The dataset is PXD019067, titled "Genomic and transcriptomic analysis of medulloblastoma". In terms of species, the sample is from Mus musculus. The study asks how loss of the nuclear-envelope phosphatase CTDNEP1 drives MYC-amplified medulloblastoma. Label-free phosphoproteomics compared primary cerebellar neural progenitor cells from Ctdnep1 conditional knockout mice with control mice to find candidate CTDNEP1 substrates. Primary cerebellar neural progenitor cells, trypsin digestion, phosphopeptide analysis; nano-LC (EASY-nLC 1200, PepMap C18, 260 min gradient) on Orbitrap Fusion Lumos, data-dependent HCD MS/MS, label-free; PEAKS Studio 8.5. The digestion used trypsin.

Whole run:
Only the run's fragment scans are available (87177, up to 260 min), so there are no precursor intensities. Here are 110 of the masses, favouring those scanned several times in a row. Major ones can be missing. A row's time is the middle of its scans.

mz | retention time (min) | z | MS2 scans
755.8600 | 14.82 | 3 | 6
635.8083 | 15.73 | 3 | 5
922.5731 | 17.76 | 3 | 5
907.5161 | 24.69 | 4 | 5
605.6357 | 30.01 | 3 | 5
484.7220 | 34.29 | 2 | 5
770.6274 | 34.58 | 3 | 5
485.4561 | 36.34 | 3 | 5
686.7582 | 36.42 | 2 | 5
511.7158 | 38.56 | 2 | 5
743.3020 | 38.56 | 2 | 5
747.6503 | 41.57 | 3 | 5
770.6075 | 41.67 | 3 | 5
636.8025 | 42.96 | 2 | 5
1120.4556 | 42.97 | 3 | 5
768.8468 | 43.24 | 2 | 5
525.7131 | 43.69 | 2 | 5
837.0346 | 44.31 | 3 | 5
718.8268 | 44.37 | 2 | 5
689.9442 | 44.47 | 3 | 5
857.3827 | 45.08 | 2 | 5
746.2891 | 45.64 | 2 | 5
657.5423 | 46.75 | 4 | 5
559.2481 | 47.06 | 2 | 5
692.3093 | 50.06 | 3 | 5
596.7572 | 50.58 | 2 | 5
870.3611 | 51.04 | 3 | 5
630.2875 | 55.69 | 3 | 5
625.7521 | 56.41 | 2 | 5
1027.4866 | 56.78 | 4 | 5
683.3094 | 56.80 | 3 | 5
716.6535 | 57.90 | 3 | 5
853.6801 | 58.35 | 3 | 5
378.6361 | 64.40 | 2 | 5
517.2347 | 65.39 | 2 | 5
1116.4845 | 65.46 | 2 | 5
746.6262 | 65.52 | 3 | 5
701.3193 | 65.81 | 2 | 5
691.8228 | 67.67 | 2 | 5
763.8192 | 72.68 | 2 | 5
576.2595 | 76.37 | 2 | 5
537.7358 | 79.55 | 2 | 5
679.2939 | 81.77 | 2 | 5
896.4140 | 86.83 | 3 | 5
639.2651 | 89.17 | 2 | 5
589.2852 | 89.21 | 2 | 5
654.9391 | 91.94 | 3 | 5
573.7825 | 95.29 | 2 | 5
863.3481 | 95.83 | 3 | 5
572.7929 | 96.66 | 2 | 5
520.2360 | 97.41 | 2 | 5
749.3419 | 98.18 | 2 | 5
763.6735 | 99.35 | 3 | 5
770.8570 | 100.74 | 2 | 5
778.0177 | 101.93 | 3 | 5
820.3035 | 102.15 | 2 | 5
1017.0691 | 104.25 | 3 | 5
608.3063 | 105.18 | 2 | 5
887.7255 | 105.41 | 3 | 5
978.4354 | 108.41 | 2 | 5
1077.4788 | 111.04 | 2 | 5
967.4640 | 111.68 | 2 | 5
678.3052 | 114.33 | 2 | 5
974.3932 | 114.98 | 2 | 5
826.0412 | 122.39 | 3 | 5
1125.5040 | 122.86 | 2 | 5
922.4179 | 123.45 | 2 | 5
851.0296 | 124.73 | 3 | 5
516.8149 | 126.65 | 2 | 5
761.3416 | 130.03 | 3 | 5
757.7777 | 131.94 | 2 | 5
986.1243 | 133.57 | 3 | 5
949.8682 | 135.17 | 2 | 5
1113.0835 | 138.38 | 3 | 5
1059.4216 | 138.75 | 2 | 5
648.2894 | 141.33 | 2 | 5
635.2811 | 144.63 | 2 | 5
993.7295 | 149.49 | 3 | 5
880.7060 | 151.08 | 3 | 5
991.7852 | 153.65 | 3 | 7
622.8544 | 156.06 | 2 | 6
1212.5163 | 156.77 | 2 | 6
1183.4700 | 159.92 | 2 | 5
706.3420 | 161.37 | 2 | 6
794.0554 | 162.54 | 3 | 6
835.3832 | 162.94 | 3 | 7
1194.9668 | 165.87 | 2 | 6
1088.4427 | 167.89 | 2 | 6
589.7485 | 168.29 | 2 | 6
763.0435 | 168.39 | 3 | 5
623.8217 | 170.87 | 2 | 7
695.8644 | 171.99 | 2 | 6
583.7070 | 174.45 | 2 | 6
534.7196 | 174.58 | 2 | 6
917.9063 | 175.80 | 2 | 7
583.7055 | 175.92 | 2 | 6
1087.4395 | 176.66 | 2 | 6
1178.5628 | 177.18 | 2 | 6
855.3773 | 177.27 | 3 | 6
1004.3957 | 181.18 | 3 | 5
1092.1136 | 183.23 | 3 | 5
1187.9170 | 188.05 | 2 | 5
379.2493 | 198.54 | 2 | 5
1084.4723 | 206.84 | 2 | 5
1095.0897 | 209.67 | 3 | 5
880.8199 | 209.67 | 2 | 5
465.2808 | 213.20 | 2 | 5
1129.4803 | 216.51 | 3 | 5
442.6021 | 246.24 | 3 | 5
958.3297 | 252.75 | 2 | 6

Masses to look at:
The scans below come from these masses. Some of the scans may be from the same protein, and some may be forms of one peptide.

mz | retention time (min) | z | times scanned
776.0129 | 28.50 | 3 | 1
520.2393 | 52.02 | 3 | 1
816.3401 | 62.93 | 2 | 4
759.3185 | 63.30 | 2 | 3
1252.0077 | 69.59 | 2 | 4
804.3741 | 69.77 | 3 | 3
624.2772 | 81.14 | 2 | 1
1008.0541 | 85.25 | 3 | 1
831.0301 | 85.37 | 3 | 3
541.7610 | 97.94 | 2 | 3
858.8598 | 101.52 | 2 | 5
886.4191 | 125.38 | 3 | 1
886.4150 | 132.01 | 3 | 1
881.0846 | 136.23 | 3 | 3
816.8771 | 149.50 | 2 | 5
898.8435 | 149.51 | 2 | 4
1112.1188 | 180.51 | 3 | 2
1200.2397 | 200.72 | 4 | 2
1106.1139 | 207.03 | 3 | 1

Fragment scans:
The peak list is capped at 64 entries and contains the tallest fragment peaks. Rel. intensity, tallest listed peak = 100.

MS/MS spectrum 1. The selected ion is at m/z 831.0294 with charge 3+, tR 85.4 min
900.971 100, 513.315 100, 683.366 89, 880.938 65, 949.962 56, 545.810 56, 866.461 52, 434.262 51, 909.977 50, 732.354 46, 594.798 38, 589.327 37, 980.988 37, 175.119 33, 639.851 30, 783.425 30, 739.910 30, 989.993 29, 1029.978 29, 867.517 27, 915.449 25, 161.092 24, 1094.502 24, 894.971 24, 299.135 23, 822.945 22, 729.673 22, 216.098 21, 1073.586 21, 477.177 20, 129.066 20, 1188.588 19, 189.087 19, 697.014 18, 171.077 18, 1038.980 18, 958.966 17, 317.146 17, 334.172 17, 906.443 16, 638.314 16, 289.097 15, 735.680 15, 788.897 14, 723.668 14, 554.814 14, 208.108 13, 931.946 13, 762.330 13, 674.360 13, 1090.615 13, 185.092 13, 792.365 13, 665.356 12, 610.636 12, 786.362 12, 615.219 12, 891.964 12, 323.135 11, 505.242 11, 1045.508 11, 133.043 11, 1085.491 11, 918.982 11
Best match: TSQC[+57.0215]SS[+79.9663]PSLSTSPGS[+79.9663]PTRPQIR, 0.98
Protein: Zinc finger E-box-binding homeobox 1 (Zeb1, Q64318)
Assigned peaks:
175.119: y1 +R
513.315: y4 +PQI
867.517: y7 +PTR
434.262: y7^2+
1188.588: y10 +PGS[+79.9663]
594.798: y10^2+
638.314: y11^2+ +S
732.354: y13^2+ +ST
788.897: y14^2+ +L
880.938: y16^2+ +PS
189.087: b2 +TS
317.146: b3 +Q
477.177: b4 +C[+57.0215]
1090.615: y10-98
545.810: y10-98^2+
589.327: y11-98^2+
639.851: y12-98^2+
683.366: y13-98^2+
739.910: y14-98^2+
783.425: y15-98^2+
915.449: y17-98^2+
958.966: y18-98^2+
1038.980: y19-98^2+
171.077: b2-18
299.135: b3-18
161.092: a2
185.092: int PS
216.098: int SQ
289.097: int QC[+57.0215]
133.043: imm(C(cam))

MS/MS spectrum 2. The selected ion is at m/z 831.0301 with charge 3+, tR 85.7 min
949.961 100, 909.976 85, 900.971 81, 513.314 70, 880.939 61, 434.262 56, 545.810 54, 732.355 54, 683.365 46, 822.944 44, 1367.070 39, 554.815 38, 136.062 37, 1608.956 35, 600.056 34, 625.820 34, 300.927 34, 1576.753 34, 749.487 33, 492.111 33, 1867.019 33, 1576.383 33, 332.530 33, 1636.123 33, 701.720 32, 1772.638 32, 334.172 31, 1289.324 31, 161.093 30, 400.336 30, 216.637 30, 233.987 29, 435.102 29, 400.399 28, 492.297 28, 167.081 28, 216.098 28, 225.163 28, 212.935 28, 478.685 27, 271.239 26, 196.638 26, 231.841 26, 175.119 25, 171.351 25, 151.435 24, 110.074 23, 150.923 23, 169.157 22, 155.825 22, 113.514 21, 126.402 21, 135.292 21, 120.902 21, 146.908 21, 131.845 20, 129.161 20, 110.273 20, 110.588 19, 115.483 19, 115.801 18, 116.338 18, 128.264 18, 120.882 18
Best match: TSQC[+57.0215]SS[+79.9663]PSLSTS[+79.9663]PGSPTRPQIR, 0.25; or TSQC[+57.0215]SS[+79.9663]PSLSTSPGS[+79.9663]PTRPQIR, 0.10; or TSQC[+57.0215]S[+79.9663]SPSLSTS[+79.9663]PGSPTRPQIR, 0.10; or TSQC[+57.0215]SS[+79.9663]PSLS[+79.9663]TSPGSPTRPQIR, 0.05; or anything else, 0.50
Localization is not certain.
Protein: Zinc finger E-box-binding homeobox 1 (Zeb1, Q64318), if the peptide is right
Assigned peaks (top candidate):
175.119: y1 +R
513.314: y4 +PQI
434.262: y7^2+ +PTR
554.815: y10^2+ +PGS
732.355: y13^2+ +STS[+79.9663]
880.939: y16^2+ +PSL
545.810: y10-18^2+
683.365: y13-98^2+
161.093: a2

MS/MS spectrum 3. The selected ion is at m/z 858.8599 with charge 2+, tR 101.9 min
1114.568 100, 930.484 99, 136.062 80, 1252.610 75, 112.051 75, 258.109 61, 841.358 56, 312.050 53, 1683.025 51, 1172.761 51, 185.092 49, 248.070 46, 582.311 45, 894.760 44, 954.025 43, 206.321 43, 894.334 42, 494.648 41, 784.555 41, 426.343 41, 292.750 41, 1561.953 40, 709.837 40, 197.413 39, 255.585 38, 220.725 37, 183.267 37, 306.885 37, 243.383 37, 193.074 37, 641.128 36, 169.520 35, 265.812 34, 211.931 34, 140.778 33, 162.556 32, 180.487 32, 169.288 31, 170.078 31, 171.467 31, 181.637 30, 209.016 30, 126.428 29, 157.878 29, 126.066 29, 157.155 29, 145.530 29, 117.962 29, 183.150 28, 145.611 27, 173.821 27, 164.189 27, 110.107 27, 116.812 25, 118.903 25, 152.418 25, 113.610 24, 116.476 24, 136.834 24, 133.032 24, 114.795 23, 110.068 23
Best match: SC[+57.0215]TSS[+79.9663]PSPLNLC[+57.0215]SAR, 0.25; or SC[+57.0215]TS[+79.9663]SPSPLNLC[+57.0215]SAR, 0.15; or SC[+57.0215]T[+79.9663]SSPSPLNLC[+57.0215]SAR, 0.15; or anything else, 0.45
Localization is not certain.
Protein: Zinc finger E-box-binding homeobox 1 (Zeb1, Q64318), if the peptide is right
Assigned peaks (top candidate):
930.484: y8
1114.568: y10 +PS
248.070: b2 +SC[+57.0215]

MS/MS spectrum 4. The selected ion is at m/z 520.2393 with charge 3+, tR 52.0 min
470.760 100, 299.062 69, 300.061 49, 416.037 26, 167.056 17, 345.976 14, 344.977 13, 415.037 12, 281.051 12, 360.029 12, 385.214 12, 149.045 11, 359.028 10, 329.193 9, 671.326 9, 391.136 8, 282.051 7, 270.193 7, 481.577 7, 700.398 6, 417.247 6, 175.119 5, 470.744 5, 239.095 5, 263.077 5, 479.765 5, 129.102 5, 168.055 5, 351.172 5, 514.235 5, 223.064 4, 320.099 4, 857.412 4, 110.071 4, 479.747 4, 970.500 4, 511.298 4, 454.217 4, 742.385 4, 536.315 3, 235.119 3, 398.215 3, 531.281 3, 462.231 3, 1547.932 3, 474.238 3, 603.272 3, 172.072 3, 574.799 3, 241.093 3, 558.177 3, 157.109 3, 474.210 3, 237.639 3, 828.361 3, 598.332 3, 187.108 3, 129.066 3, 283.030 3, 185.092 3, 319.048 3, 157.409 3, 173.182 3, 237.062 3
Best match: QQPHLDSGSLS[+79.9663]PGR, 0.85; or anything else, 0.15
Protein: Protein patched homolog 1 (Ptch1, Q61115)
Assigned peaks:
175.119: y1 +R
329.193: y3 +PG
603.272: y11^2+
157.109: y1-18
398.215: y4-98
511.298: y5-98
598.332: y6-98
742.385: y8-98
857.412: y9-98
970.500: y10-98
474.210: b4-17
351.172: b6-18^2+
514.235: precursor-18^3+
110.071: imm(H)

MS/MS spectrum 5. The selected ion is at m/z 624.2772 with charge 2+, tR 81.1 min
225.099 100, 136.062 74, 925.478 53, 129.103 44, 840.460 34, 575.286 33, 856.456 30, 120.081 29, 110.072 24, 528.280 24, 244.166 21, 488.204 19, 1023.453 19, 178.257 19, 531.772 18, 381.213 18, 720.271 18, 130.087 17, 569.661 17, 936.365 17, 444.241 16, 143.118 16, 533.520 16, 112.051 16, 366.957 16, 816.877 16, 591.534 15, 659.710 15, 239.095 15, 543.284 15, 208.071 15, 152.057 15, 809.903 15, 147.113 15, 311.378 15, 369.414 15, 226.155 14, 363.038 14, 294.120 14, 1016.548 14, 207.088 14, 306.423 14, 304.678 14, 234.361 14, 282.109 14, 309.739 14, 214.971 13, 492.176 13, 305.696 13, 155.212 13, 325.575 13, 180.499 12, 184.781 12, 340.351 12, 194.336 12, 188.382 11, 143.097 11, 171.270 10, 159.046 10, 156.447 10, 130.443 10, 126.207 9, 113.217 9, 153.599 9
Best match: SHS[+79.9663]SIQFSFK, 0.95
Protein: Protein DOP1A (Dop1a, Q8BL99)
Assigned peaks:
147.113: y1 +K
381.213: y3 +SF
528.280: y4 +F
856.456: y7 +SIQ
1023.453: y8 +S[+79.9663]
225.099: b2 +SH
720.271: b6
129.103: y1-18
130.087: y1-17
925.478: y8-98
531.772: y9-98^2+
207.088: b2-18
294.120: b3-98
936.365: b8-18
575.286: precursor-98^2+
110.072: imm(H)
120.081: imm(F)

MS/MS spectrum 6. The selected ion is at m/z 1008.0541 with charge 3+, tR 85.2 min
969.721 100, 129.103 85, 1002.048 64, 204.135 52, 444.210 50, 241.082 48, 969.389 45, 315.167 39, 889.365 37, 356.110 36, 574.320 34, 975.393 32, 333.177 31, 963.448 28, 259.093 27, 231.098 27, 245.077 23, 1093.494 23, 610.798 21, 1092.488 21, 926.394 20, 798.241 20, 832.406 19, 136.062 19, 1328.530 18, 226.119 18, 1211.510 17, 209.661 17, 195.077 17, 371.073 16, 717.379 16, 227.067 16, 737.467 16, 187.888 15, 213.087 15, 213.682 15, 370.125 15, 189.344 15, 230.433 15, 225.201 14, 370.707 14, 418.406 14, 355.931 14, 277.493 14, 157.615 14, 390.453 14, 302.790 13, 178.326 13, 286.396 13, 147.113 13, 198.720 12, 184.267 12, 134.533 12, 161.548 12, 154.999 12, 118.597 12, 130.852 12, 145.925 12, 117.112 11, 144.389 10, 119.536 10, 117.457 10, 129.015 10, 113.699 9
Best match: EEDEDS[+79.9663]EKEEEEEDKEMEELQEGK, 0.90
Protein: Zinc finger E-box-binding homeobox 1 (Zeb1, Q64318)
Assigned peaks:
147.113: y1 +K
204.135: y2 +G
333.177: y3 +E
574.320: y5 +LQ
832.406: y7 +EE
963.448: y8 +M
1092.488: y9 +E
610.798: y10^2+ +K
926.394: y15^2+
259.093: b2 +EE
129.103: y1-18
315.167: y3-18
444.210: y4-17
1211.510: y20-98^2+
241.082: b2-18
356.110: b3-18
231.098: a2
975.393: precursor-98^3+
1002.048: precursor-18^3+
227.067: int ED-18
245.077: int ED
1093.494: y9 iso1

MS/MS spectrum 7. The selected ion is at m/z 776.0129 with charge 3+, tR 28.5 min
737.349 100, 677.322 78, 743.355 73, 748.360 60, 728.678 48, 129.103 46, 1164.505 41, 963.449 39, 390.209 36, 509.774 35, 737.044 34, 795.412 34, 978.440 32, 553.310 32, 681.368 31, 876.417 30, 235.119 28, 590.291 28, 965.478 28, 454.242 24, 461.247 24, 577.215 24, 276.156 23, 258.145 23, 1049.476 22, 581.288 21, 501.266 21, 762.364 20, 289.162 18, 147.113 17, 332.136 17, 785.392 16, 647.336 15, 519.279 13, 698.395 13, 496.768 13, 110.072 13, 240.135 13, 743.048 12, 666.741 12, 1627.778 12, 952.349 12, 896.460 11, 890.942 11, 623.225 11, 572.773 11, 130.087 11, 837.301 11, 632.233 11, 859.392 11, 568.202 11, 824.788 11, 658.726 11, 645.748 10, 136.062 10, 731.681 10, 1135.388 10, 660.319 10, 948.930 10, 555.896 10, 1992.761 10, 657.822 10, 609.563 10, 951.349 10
Best match: RPEAVQNTS[+79.9663]VDASEDQKDEK, 0.95
Protein: cGMP-dependent 3',5'-cyclic phosphodiesterase (Pde2a, Q922S4)
Assigned peaks:
147.113: y1 +K
276.156: y2 +E
519.279: y4 +KD
647.336: y5 +Q
762.364: y6 +D
978.440: y8 +SE
1049.476: y9 +A
1164.505: y10 +D
454.242: b4
553.310: b5 +V
681.368: b6 +Q
795.412: b7 +N
896.460: b8 +T
129.103: y1-18
130.087: y1-17
258.145: y2-18
501.266: y4-18
965.478: b9-98
590.291: b11-98^2+
743.355: precursor-98^3+

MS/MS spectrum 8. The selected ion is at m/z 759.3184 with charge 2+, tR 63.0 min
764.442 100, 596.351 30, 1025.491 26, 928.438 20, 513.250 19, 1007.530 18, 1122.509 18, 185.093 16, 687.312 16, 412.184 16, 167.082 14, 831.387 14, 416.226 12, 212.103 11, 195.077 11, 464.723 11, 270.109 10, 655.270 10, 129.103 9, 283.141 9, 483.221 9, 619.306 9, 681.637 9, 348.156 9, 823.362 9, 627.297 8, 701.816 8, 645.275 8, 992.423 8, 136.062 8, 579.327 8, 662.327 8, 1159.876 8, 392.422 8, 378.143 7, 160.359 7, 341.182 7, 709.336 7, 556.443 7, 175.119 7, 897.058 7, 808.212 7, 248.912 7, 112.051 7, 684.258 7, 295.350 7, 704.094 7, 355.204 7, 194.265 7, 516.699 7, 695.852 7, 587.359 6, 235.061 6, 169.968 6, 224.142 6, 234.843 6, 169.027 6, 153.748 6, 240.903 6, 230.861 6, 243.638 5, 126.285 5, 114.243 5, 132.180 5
Best match: NNPS[+79.9663]PPPDSDLER, 0.99
Protein: Protein phosphatase EYA1 (Eya1, P97767) (or a close relative)
Assigned peaks:
175.119: y1 +R
619.306: y5
831.387: y7 +PD
928.438: y8 +P
464.723: y8^2+
1025.491: y9 +P
513.250: y9^2+
645.275: y11^2+ +PS[+79.9663]

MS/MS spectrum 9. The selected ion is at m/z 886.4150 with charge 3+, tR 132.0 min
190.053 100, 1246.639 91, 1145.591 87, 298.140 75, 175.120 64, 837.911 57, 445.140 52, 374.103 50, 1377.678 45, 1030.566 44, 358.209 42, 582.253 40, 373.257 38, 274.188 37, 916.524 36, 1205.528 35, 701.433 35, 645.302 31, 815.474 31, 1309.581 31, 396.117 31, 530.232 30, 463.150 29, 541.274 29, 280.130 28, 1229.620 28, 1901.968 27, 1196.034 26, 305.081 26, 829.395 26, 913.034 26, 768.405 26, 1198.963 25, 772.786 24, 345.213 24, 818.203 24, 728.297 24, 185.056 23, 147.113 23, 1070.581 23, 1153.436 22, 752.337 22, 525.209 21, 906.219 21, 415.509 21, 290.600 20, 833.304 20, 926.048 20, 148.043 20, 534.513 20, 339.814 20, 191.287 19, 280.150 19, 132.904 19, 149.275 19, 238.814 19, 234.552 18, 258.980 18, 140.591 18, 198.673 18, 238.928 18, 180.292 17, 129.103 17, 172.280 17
Best match: M[+15.9949]QAGQIPGQSPDPPS[+79.9663]PGTGSVNIPTK, 0.40; or M[+15.9949]QAGQIPGQS[+79.9663]PDPPSPGTGSVNIPTK, 0.20; or anything else, 0.40
Localization is not certain.
Protein: Zinc finger E-box-binding homeobox 1 (Zeb1, Q64318), if the peptide is right
Assigned peaks (top candidate):
147.113: y1 +K
345.213: y3 +PT
815.474: y8
916.524: y9 +T
1070.581: y11 +PG
645.302: b6
129.103: y1-18

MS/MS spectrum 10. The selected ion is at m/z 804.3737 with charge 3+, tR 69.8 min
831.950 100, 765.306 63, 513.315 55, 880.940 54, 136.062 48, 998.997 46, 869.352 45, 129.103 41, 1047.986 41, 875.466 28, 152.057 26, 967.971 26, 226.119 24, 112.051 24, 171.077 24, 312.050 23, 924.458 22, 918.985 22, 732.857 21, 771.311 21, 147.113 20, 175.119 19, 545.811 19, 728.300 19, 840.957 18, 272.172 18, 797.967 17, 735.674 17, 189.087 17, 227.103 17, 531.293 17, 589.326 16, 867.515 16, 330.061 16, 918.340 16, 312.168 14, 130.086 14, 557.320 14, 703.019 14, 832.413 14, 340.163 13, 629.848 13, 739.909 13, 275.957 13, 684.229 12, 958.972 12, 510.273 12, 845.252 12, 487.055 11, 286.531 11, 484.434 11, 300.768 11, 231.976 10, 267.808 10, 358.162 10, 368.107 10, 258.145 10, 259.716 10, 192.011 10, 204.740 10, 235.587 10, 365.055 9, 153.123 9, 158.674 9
Compared with scan 1, the neutral mass is about 79.97 Da lighter. Recurring here: scan 1's b2, y1, y4, y7 and y16^2+.
Best match: TSQC[+57.0215]SSPSLSTSPGS[+79.9663]PTRPQIR, 0.90; or TSQC[+57.0215]SSPSLSTS[+79.9663]PGSPTRPQIR, 0.05
Localization is not certain.
Protein: Zinc finger E-box-binding homeobox 1 (Zeb1, Q64318)
Assigned peaks (top candidate):
175.119: y1 +R
513.315: y4 +PQI
867.515: y7 +PTR
832.413: y15^2+
880.940: y16^2+ +P
924.458: y17^2+ +S
967.971: y18^2+ +S
1047.986: y19^2+ +C[+57.0215]
189.087: b2 +TS
545.811: y10-98^2+
589.326: y11-98^2+
739.909: y14-98^2+
831.950: y16-98^2+
875.466: y17-98^2+
918.985: y18-98^2+
958.972: y18-18^2+
998.997: y19-98^2+
171.077: b2-18
226.119: int PQ

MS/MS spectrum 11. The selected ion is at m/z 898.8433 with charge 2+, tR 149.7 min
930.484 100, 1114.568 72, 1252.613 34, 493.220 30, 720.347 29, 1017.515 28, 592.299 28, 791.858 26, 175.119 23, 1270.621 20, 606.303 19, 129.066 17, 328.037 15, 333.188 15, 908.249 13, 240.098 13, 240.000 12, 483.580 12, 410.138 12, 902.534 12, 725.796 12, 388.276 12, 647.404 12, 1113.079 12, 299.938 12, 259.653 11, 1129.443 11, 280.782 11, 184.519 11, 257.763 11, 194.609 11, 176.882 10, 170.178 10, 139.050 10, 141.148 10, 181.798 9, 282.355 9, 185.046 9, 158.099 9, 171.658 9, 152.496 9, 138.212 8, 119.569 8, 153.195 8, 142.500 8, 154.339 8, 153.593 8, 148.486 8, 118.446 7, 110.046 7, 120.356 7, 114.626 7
Best match: S[+79.9663]C[+57.0215]TSS[+79.9663]PSPLNLC[+57.0215]SAR, 0.90
Protein: Zinc finger E-box-binding homeobox 1 (Zeb1, Q64318)
Assigned peaks:
175.119: y1 +R
333.188: y3 +SA
493.220: y4 +C[+57.0215]
606.303: y5 +L
720.347: y6 +N
930.484: y8 +PL
1017.515: y9 +S
1114.568: y10 +P
328.037: b2 +S[+79.9663]C[+57.0215]
592.299: y11-98^2+
1270.621: y12-98

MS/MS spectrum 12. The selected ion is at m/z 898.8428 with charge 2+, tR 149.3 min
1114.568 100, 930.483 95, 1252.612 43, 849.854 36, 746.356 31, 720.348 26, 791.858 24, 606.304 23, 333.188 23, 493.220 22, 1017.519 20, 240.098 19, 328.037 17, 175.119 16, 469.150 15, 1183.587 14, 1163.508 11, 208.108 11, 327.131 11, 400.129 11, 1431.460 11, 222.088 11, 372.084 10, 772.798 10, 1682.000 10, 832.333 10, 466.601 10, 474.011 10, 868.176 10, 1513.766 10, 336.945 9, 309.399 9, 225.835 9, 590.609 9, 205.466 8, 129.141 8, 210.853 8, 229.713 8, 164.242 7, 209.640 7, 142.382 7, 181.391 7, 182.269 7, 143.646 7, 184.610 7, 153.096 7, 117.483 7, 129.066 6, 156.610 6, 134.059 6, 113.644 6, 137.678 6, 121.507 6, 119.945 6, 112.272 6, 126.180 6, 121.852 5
The same precursor as scan 11 and at about the same time. Recurring here: scan 11's y1, y3, y4, y5, y6, y8, y9 and y10.
Best match: S[+79.9663]C[+57.0215]TSS[+79.9663]PSPLNLC[+57.0215]SAR, 0.85; or SC[+57.0215]TS[+79.9663]S[+79.9663]PSPLNLC[+57.0215]SAR, 0.05
Localization is not certain.
Protein: Zinc finger E-box-binding homeobox 1 (Zeb1, Q64318)
Assigned peaks (top candidate):
175.119: y1 +R
333.188: y3 +SA
493.220: y4 +C[+57.0215]
606.304: y5 +L
720.348: y6 +N
930.483: y8 +PL
1017.519: y9 +S
1114.568: y10 +P
328.037: b2 +S[+79.9663]C[+57.0215]
1183.587: y11-98
849.854: precursor-98^2+

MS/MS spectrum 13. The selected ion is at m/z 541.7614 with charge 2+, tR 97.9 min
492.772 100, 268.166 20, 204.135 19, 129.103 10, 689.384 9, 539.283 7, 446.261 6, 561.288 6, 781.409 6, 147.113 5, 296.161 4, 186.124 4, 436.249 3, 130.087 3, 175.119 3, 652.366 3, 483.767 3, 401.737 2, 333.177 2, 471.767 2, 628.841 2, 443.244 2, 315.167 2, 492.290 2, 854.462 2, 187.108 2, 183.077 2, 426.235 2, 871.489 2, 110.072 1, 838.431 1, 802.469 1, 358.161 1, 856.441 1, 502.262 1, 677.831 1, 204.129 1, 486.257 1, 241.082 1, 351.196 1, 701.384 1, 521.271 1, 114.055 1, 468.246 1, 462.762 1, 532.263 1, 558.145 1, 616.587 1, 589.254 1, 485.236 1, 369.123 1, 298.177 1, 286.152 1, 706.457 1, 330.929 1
Best match: [+42.0106]-AS[+79.9663]LKDLEGK, 0.99
Protein: Fatty acid-binding protein 5 (Fabp5, Q05816)
Assigned peaks:
147.113: y1 +K
204.135: y2 +G
333.177: y3 +E
446.261: y4 +L
561.288: y5 +D
689.384: y6 +K
802.469: y7 +L
401.737: y7^2+
485.236: y8^2+ +S[+79.9663]
114.055: b1 +[+42.0106]-A
129.103: y1-18
130.087: y1-17
186.124: y2-18
187.108: y2-17
315.167: y3-18
871.489: y8-98
436.249: y8-98^2+
183.077: b2-98
296.161: b3-98
539.283: b5-98
652.366: b6-98
781.409: b7-98
838.431: b8-98
492.772: precursor-98^2+
358.161: int DLE
486.257: int KDLE

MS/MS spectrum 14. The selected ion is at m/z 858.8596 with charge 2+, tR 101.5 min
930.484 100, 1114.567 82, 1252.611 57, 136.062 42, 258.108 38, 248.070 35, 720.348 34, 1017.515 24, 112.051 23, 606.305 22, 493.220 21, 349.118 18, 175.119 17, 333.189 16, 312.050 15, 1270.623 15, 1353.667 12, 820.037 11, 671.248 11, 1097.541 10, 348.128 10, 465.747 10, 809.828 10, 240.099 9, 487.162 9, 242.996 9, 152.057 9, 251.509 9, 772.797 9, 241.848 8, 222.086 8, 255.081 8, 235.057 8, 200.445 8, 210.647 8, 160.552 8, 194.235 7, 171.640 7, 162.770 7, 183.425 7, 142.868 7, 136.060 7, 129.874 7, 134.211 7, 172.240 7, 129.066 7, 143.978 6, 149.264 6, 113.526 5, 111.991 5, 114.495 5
Relative to scan 12, the neutral mass is about 79.97 Da lighter. Shared peaks include scan 12's y1, y3, y4, y5, y6, y8, y9 and y10. Shifted by that mass: scan 12's b2 to 248.070.
Best match: SC[+57.0215]TSS[+79.9663]PSPLNLC[+57.0215]SAR, 0.70; or SC[+57.0215]TS[+79.9663]SPSPLNLC[+57.0215]SAR, 0.25
Localization is not certain.
Protein: Zinc finger E-box-binding homeobox 1 (Zeb1, Q64318)
Assigned peaks (top candidate):
175.119: y1 +R
333.189: y3 +SA
493.220: y4 +C[+57.0215]
606.305: y5 +L
720.348: y6 +N
930.484: y8 +PL
465.747: y8^2+
1017.515: y9 +S
1114.567: y10 +P
248.070: b2 +SC[+57.0215]
349.118: b3 +T
1097.541: y10-17
1270.623: y12-98

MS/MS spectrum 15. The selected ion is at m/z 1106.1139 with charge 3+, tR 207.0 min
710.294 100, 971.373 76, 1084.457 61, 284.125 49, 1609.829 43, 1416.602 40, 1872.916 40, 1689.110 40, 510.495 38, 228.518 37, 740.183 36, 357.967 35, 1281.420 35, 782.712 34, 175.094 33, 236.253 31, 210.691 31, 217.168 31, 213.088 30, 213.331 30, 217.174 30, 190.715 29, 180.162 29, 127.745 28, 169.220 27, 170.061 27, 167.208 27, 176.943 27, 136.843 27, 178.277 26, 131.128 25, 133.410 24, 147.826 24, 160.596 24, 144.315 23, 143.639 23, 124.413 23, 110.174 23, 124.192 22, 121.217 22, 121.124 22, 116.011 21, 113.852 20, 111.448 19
Best match: [-17.0265]-QGT[+79.9663]PEASSHDENGTPDAFSQLLTC[+57.0215]PYC[+57.0215]DR, 0.20; or [-17.0265]-QGTPEAS[+79.9663]SHDENGTPDAFSQLLTC[+57.0215]PYC[+57.0215]DR, 0.15; or [-17.0265]-QGTPEASS[+79.9663]HDENGTPDAFSQLLTC[+57.0215]PYC[+57.0215]DR, 0.10; or [-17.0265]-QGTPEASSHDENGT[+79.9663]PDAFSQLLTC[+57.0215]PYC[+57.0215]DR, 0.10; or anything else, 0.45
Localization is not certain.
Protein: Zinc finger E-box-binding homeobox 1 (Zeb1, Q64318), if the peptide is right
Assigned peaks (top candidate):
710.294: y5
971.373: y7 +TC[+57.0215]
1084.457: y8 +L

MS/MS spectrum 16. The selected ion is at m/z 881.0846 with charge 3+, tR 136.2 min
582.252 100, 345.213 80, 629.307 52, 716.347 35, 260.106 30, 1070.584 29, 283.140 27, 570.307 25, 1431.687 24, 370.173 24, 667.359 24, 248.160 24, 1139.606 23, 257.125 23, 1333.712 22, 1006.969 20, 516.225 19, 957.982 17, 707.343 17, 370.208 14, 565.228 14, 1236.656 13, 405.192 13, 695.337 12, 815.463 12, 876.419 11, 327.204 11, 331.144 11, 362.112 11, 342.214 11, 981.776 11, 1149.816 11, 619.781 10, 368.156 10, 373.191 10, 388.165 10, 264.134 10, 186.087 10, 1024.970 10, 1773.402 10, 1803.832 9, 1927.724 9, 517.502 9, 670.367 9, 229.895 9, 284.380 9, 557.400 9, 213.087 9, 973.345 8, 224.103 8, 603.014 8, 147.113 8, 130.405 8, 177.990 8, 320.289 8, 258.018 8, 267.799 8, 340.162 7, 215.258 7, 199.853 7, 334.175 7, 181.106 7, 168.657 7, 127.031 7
Best match: MQAGQIPGQSPDPPS[+79.9663]PGTGSVNIPTK, 0.99
Protein: Zinc finger E-box-binding homeobox 1 (Zeb1, Q64318)
Assigned peaks:
147.113: y1 +K
248.160: y2 +T
345.213: y3 +P
815.463: y8
1070.584: y11 +PGT
1431.687: y14 +PPS[+79.9663]
716.347: y14^2+
1006.969: y20^2+
260.106: b2 +MQ
331.144: b3 +A
388.165: b4 +G
516.225: b5 +Q
629.307: b6 +I
327.204: y3-18
1139.606: y12-98
570.307: y12-98^2+
1236.656: y13-98
1333.712: y14-98
667.359: y14-98^2+
707.343: y14-18^2+
957.982: y20-98^2+
186.087: int GQ
213.087: int PD
257.125: int QAG
283.140: int PGQ
362.112: int PPS[+79.9663]
370.173: int PGQS
370.208: int AGQI
582.252: int PGQSPD

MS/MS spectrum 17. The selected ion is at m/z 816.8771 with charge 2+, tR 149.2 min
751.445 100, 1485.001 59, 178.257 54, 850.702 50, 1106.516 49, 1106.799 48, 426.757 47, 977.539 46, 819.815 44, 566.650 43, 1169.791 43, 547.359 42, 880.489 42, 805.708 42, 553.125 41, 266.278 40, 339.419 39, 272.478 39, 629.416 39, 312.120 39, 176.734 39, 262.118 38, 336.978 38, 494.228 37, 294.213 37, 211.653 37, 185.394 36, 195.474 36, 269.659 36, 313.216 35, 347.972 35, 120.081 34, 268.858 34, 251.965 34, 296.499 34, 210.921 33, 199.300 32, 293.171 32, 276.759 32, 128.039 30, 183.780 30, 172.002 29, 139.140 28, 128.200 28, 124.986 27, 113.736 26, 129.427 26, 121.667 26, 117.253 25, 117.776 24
Best match: LPT[+79.9663]PS[+79.9663]PEPPPSVVR, 0.60; or anything else, 0.40
Protein: Protein patched homolog 1 (Ptch1, Q61115), if the peptide is right
Assigned peaks:
751.445: y7
880.489: y8 +E
977.539: y9 +P

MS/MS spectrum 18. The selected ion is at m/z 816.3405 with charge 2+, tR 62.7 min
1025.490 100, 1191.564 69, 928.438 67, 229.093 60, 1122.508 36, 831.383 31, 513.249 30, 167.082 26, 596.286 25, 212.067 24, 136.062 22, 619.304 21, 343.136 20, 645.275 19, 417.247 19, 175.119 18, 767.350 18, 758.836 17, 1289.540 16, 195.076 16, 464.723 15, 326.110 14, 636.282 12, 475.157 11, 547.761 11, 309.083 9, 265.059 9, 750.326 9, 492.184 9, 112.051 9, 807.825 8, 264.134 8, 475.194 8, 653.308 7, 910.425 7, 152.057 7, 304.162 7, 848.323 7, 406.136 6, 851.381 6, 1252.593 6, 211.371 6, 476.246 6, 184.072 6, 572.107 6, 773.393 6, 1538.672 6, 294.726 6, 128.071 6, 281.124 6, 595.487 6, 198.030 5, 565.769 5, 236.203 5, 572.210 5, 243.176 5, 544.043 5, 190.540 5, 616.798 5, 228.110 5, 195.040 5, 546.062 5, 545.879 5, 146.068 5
Relative to scan 8, the neutral mass is about 114.04 Da heavier. Shared peaks include scan 8's y1, y5, y7, y8, y8^2+, y9, y9^2+ and y11^2+.
Best match: NNNPS[+79.9663]PPPDSDLER, 0.99
Protein: Protein phosphatase EYA1 (Eya1, P97767)
Assigned peaks:
175.119: y1 +R
304.162: y2 +E
417.247: y3 +L
619.304: y5 +SD
831.383: y7 +PD
928.438: y8 +P
464.723: y8^2+
1025.490: y9 +P
513.249: y9^2+
1289.540: y11 +PS[+79.9663]
645.275: y11^2+
229.093: b2 +NN
343.136: b3 +N
910.425: y8-18
547.761: y10-98^2+
1191.564: y11-98
596.286: y11-98^2+
653.308: y12-98^2+
212.067: b2-17
326.110: b3-17
767.350: precursor-98^2+
807.825: precursor-17^2+
265.059: int PS[+79.9663]

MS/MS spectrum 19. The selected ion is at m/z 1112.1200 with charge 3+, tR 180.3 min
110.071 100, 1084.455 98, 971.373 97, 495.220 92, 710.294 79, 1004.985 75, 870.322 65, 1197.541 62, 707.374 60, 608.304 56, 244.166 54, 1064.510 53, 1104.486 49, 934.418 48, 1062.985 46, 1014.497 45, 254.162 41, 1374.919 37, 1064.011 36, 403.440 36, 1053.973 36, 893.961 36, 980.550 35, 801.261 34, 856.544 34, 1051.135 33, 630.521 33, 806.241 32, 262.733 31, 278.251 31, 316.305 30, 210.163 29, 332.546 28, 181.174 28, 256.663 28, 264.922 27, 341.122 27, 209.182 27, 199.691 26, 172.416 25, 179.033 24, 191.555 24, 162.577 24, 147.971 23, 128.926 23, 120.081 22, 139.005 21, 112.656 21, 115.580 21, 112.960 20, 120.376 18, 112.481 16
Best match: QGT[+79.9663]PEASSHDEN[+0.9840]GTPDAFSQLLTC[+57.0215]PYC[+57.0215]DR, 0.35; or QGT[+79.9663]PEASSHDENGTPDAFSQLLTC[+57.0215]PYC[+57.0215]DR at M+1, 0.10; or anything else, 0.55
Either deamidation, or the instrument picked a heavier isotope.
Protein: Zinc finger E-box-binding homeobox 1 (Zeb1, Q64318), if the peptide is right
Assigned peaks (top candidate):
710.294: y5
870.322: y6 +C[+57.0215]
971.373: y7 +T
1084.455: y8 +L
1197.541: y9 +L
495.220: b5-98
110.071: imm(H)
120.081: imm(F)

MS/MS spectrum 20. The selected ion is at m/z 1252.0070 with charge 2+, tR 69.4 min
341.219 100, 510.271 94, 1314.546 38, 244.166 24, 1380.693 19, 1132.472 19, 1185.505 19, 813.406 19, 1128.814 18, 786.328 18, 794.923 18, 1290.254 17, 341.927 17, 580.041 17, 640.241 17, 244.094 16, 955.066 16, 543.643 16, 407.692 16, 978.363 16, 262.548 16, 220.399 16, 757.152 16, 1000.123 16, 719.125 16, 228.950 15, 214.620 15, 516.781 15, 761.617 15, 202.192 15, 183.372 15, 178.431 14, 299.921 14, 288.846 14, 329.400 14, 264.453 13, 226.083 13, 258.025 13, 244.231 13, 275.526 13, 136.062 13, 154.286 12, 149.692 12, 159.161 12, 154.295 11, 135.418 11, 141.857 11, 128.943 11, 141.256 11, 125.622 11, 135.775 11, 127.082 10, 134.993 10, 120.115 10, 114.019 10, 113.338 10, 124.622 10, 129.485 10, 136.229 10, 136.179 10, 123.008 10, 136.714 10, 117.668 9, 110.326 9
Best match: QDTSSEGVSTVEDQNDSDST[+79.9663]PPK, 0.30; or QDTSSEGVSTVEDQNDS[+79.9663]DSTPPK, 0.15; or QDTSSEGVSTVEDQNDSDS[+79.9663]TPPK, 0.10; or anything else, 0.45
Localization is not certain.
Protein: Zinc finger E-box-binding homeobox 1 (Zeb1, Q64318), if the peptide is right
Assigned peaks (top candidate):
244.166: y2 +PK
341.219: y3 +P
244.094: b2 +QD
1185.505: y11-98
1314.546: y12-98
226.083: b2-18
786.328: b8-18

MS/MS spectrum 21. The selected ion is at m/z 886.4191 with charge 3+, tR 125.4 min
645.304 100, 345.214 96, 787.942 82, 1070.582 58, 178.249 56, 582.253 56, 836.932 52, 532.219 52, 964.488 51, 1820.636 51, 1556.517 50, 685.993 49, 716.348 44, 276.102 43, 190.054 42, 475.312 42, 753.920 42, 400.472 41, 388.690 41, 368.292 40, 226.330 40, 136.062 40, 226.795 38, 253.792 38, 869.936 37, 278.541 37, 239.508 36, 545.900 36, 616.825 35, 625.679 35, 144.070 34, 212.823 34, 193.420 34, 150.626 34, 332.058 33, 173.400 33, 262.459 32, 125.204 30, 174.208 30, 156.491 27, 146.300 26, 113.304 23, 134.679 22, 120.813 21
Against scan 16, this peptide measures about 16.00 Da heavier. The peaks in common include that scan's y3, y11 and y14^2+. Shifted by that mass: that scan's b2 to 276.102, b5 to 532.219, b6 to 645.304.
Best match: M[+15.9949]QAGQIPGQSPDPPS[+79.9663]PGTGSVNIPTK, 0.55; or anything else, 0.45
Protein: Zinc finger E-box-binding homeobox 1 (Zeb1, Q64318), if the peptide is right
Assigned peaks:
345.214: y3 +PTK
1070.582: y11
716.348: y14^2+ +PPS[+79.9663]
276.102: b2 +M[+15.9949]Q
532.219: b5 +AGQ
645.304: b6 +I
582.253: int PGQSPD

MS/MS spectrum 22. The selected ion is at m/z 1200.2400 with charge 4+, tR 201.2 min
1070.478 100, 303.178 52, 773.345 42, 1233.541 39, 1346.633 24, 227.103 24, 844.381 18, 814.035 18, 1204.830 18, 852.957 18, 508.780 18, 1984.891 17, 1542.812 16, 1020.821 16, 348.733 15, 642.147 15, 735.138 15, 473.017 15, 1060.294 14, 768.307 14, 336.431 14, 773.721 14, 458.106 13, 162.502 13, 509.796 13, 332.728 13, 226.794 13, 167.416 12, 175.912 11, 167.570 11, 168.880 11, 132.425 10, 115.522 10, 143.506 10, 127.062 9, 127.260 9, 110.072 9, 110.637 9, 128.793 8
Best match: DNEC[+57.0215]DS[+79.9663]DAENEQNHDPNVEEFLQQQDTAVIYPEAPEEDQR, 0.40; or DNEC[+57.0215]DSDAENEQNHDPNVEEFLQQQDT[+79.9663]AVIYPEAPEEDQR, 0.20; or anything else, 0.40
Localization is not certain.
Protein: Zinc finger E-box-binding homeobox 1 (Zeb1, Q64318), if the peptide is right
Assigned peaks (top candidate):
303.178: y2 +QR
773.345: y6
844.381: y7 +A
1070.478: y9 +PE
1233.541: y10 +Y
1346.633: y11 +I
110.072: imm(H)

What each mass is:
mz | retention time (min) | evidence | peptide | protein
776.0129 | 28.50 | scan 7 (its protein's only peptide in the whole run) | RPEAVQNTS[+79.9663]VDASEDQKDEK | Pde2a (rests on one peptide)
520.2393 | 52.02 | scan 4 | QQPHLDSGSLS[+79.9663]PGR | Ptch1
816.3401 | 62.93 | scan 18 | NNNPS[+79.9663]PPPDSDLER | Eya1
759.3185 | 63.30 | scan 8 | NNPS[+79.9663]PPPDSDLER | Eya1 (or a close relative)
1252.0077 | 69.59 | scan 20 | QDTSSEGVSTVEDQNDSDST[+79.9663]PPK (only a guess) | Zeb1, if the peptide is right
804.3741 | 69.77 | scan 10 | TSQC[+57.0215]SSPSLSTSPGS[+79.9663]PTRPQIR (site uncertain) | Zeb1
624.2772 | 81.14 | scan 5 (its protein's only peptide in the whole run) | SHS[+79.9663]SIQFSFK | Dop1a (rests on one peptide)
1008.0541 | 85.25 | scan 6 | EEDEDS[+79.9663]EKEEEEEDKEMEELQEGK | Zeb1
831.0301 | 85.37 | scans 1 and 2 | TSQC[+57.0215]SS[+79.9663]PSLSTSPGS[+79.9663]PTRPQIR | Zeb1
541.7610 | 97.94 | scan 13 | [+42.0106]-AS[+79.9663]LKDLEGK | Fabp5
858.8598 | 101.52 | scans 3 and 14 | SC[+57.0215]TSS[+79.9663]PSPLNLC[+57.0215]SAR (site uncertain) | Zeb1
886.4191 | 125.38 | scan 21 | M[+15.9949]QAGQIPGQSPDPPS[+79.9663]PGTGSVNIPTK (uncertain) | Zeb1, if the peptide is right
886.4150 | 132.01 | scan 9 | M[+15.9949]QAGQIPGQSPDPPS[+79.9663]PGTGSVNIPTK (only a guess) | Zeb1, if the peptide is right
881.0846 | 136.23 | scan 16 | MQAGQIPGQSPDPPS[+79.9663]PGTGSVNIPTK | Zeb1
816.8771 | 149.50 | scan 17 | LPT[+79.9663]PS[+79.9663]PEPPPSVVR (uncertain) | Ptch1, if the peptide is right
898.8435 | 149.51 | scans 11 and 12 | S[+79.9663]C[+57.0215]TSS[+79.9663]PSPLNLC[+57.0215]SAR | Zeb1
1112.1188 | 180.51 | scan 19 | QGT[+79.9663]PEASSHDEN[+0.9840]GTPDAFSQLLTC[+57.0215]PYC[+57.0215]DR (only a guess) | Zeb1, if the peptide is right
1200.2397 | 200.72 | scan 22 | DNEC[+57.0215]DS[+79.9663]DAENEQNHDPNVEEFLQQQDTAVIYPEAPEEDQR (only a guess) | Zeb1, if the peptide is right
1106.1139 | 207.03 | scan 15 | [-17.0265]-QGT[+79.9663]PEASSHDENGTPDAFSQLLTC[+57.0215]PYC[+57.0215]DR (only a guess) | Zeb1, if the peptide is right

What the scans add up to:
- Scans 1, 6, 10, 11, 12, 14 and 16: 4 peptides of Zinc finger E-box-binding homeobox 1 (Zeb1, Q64318). These scans cover residues 288-309, 610-635, 678-692 and 1013-1036 of its 1117 residues. Scans 2, 3, 9, 15, 19, 20, 21 and 22 may belong here too.
- Scans 8 and 18: 2 peptides of Protein phosphatase EYA1 (Eya1, P97767). These scans cover residues 309-322 of its 591 residues. 1 of the peptides could also come from a close relative.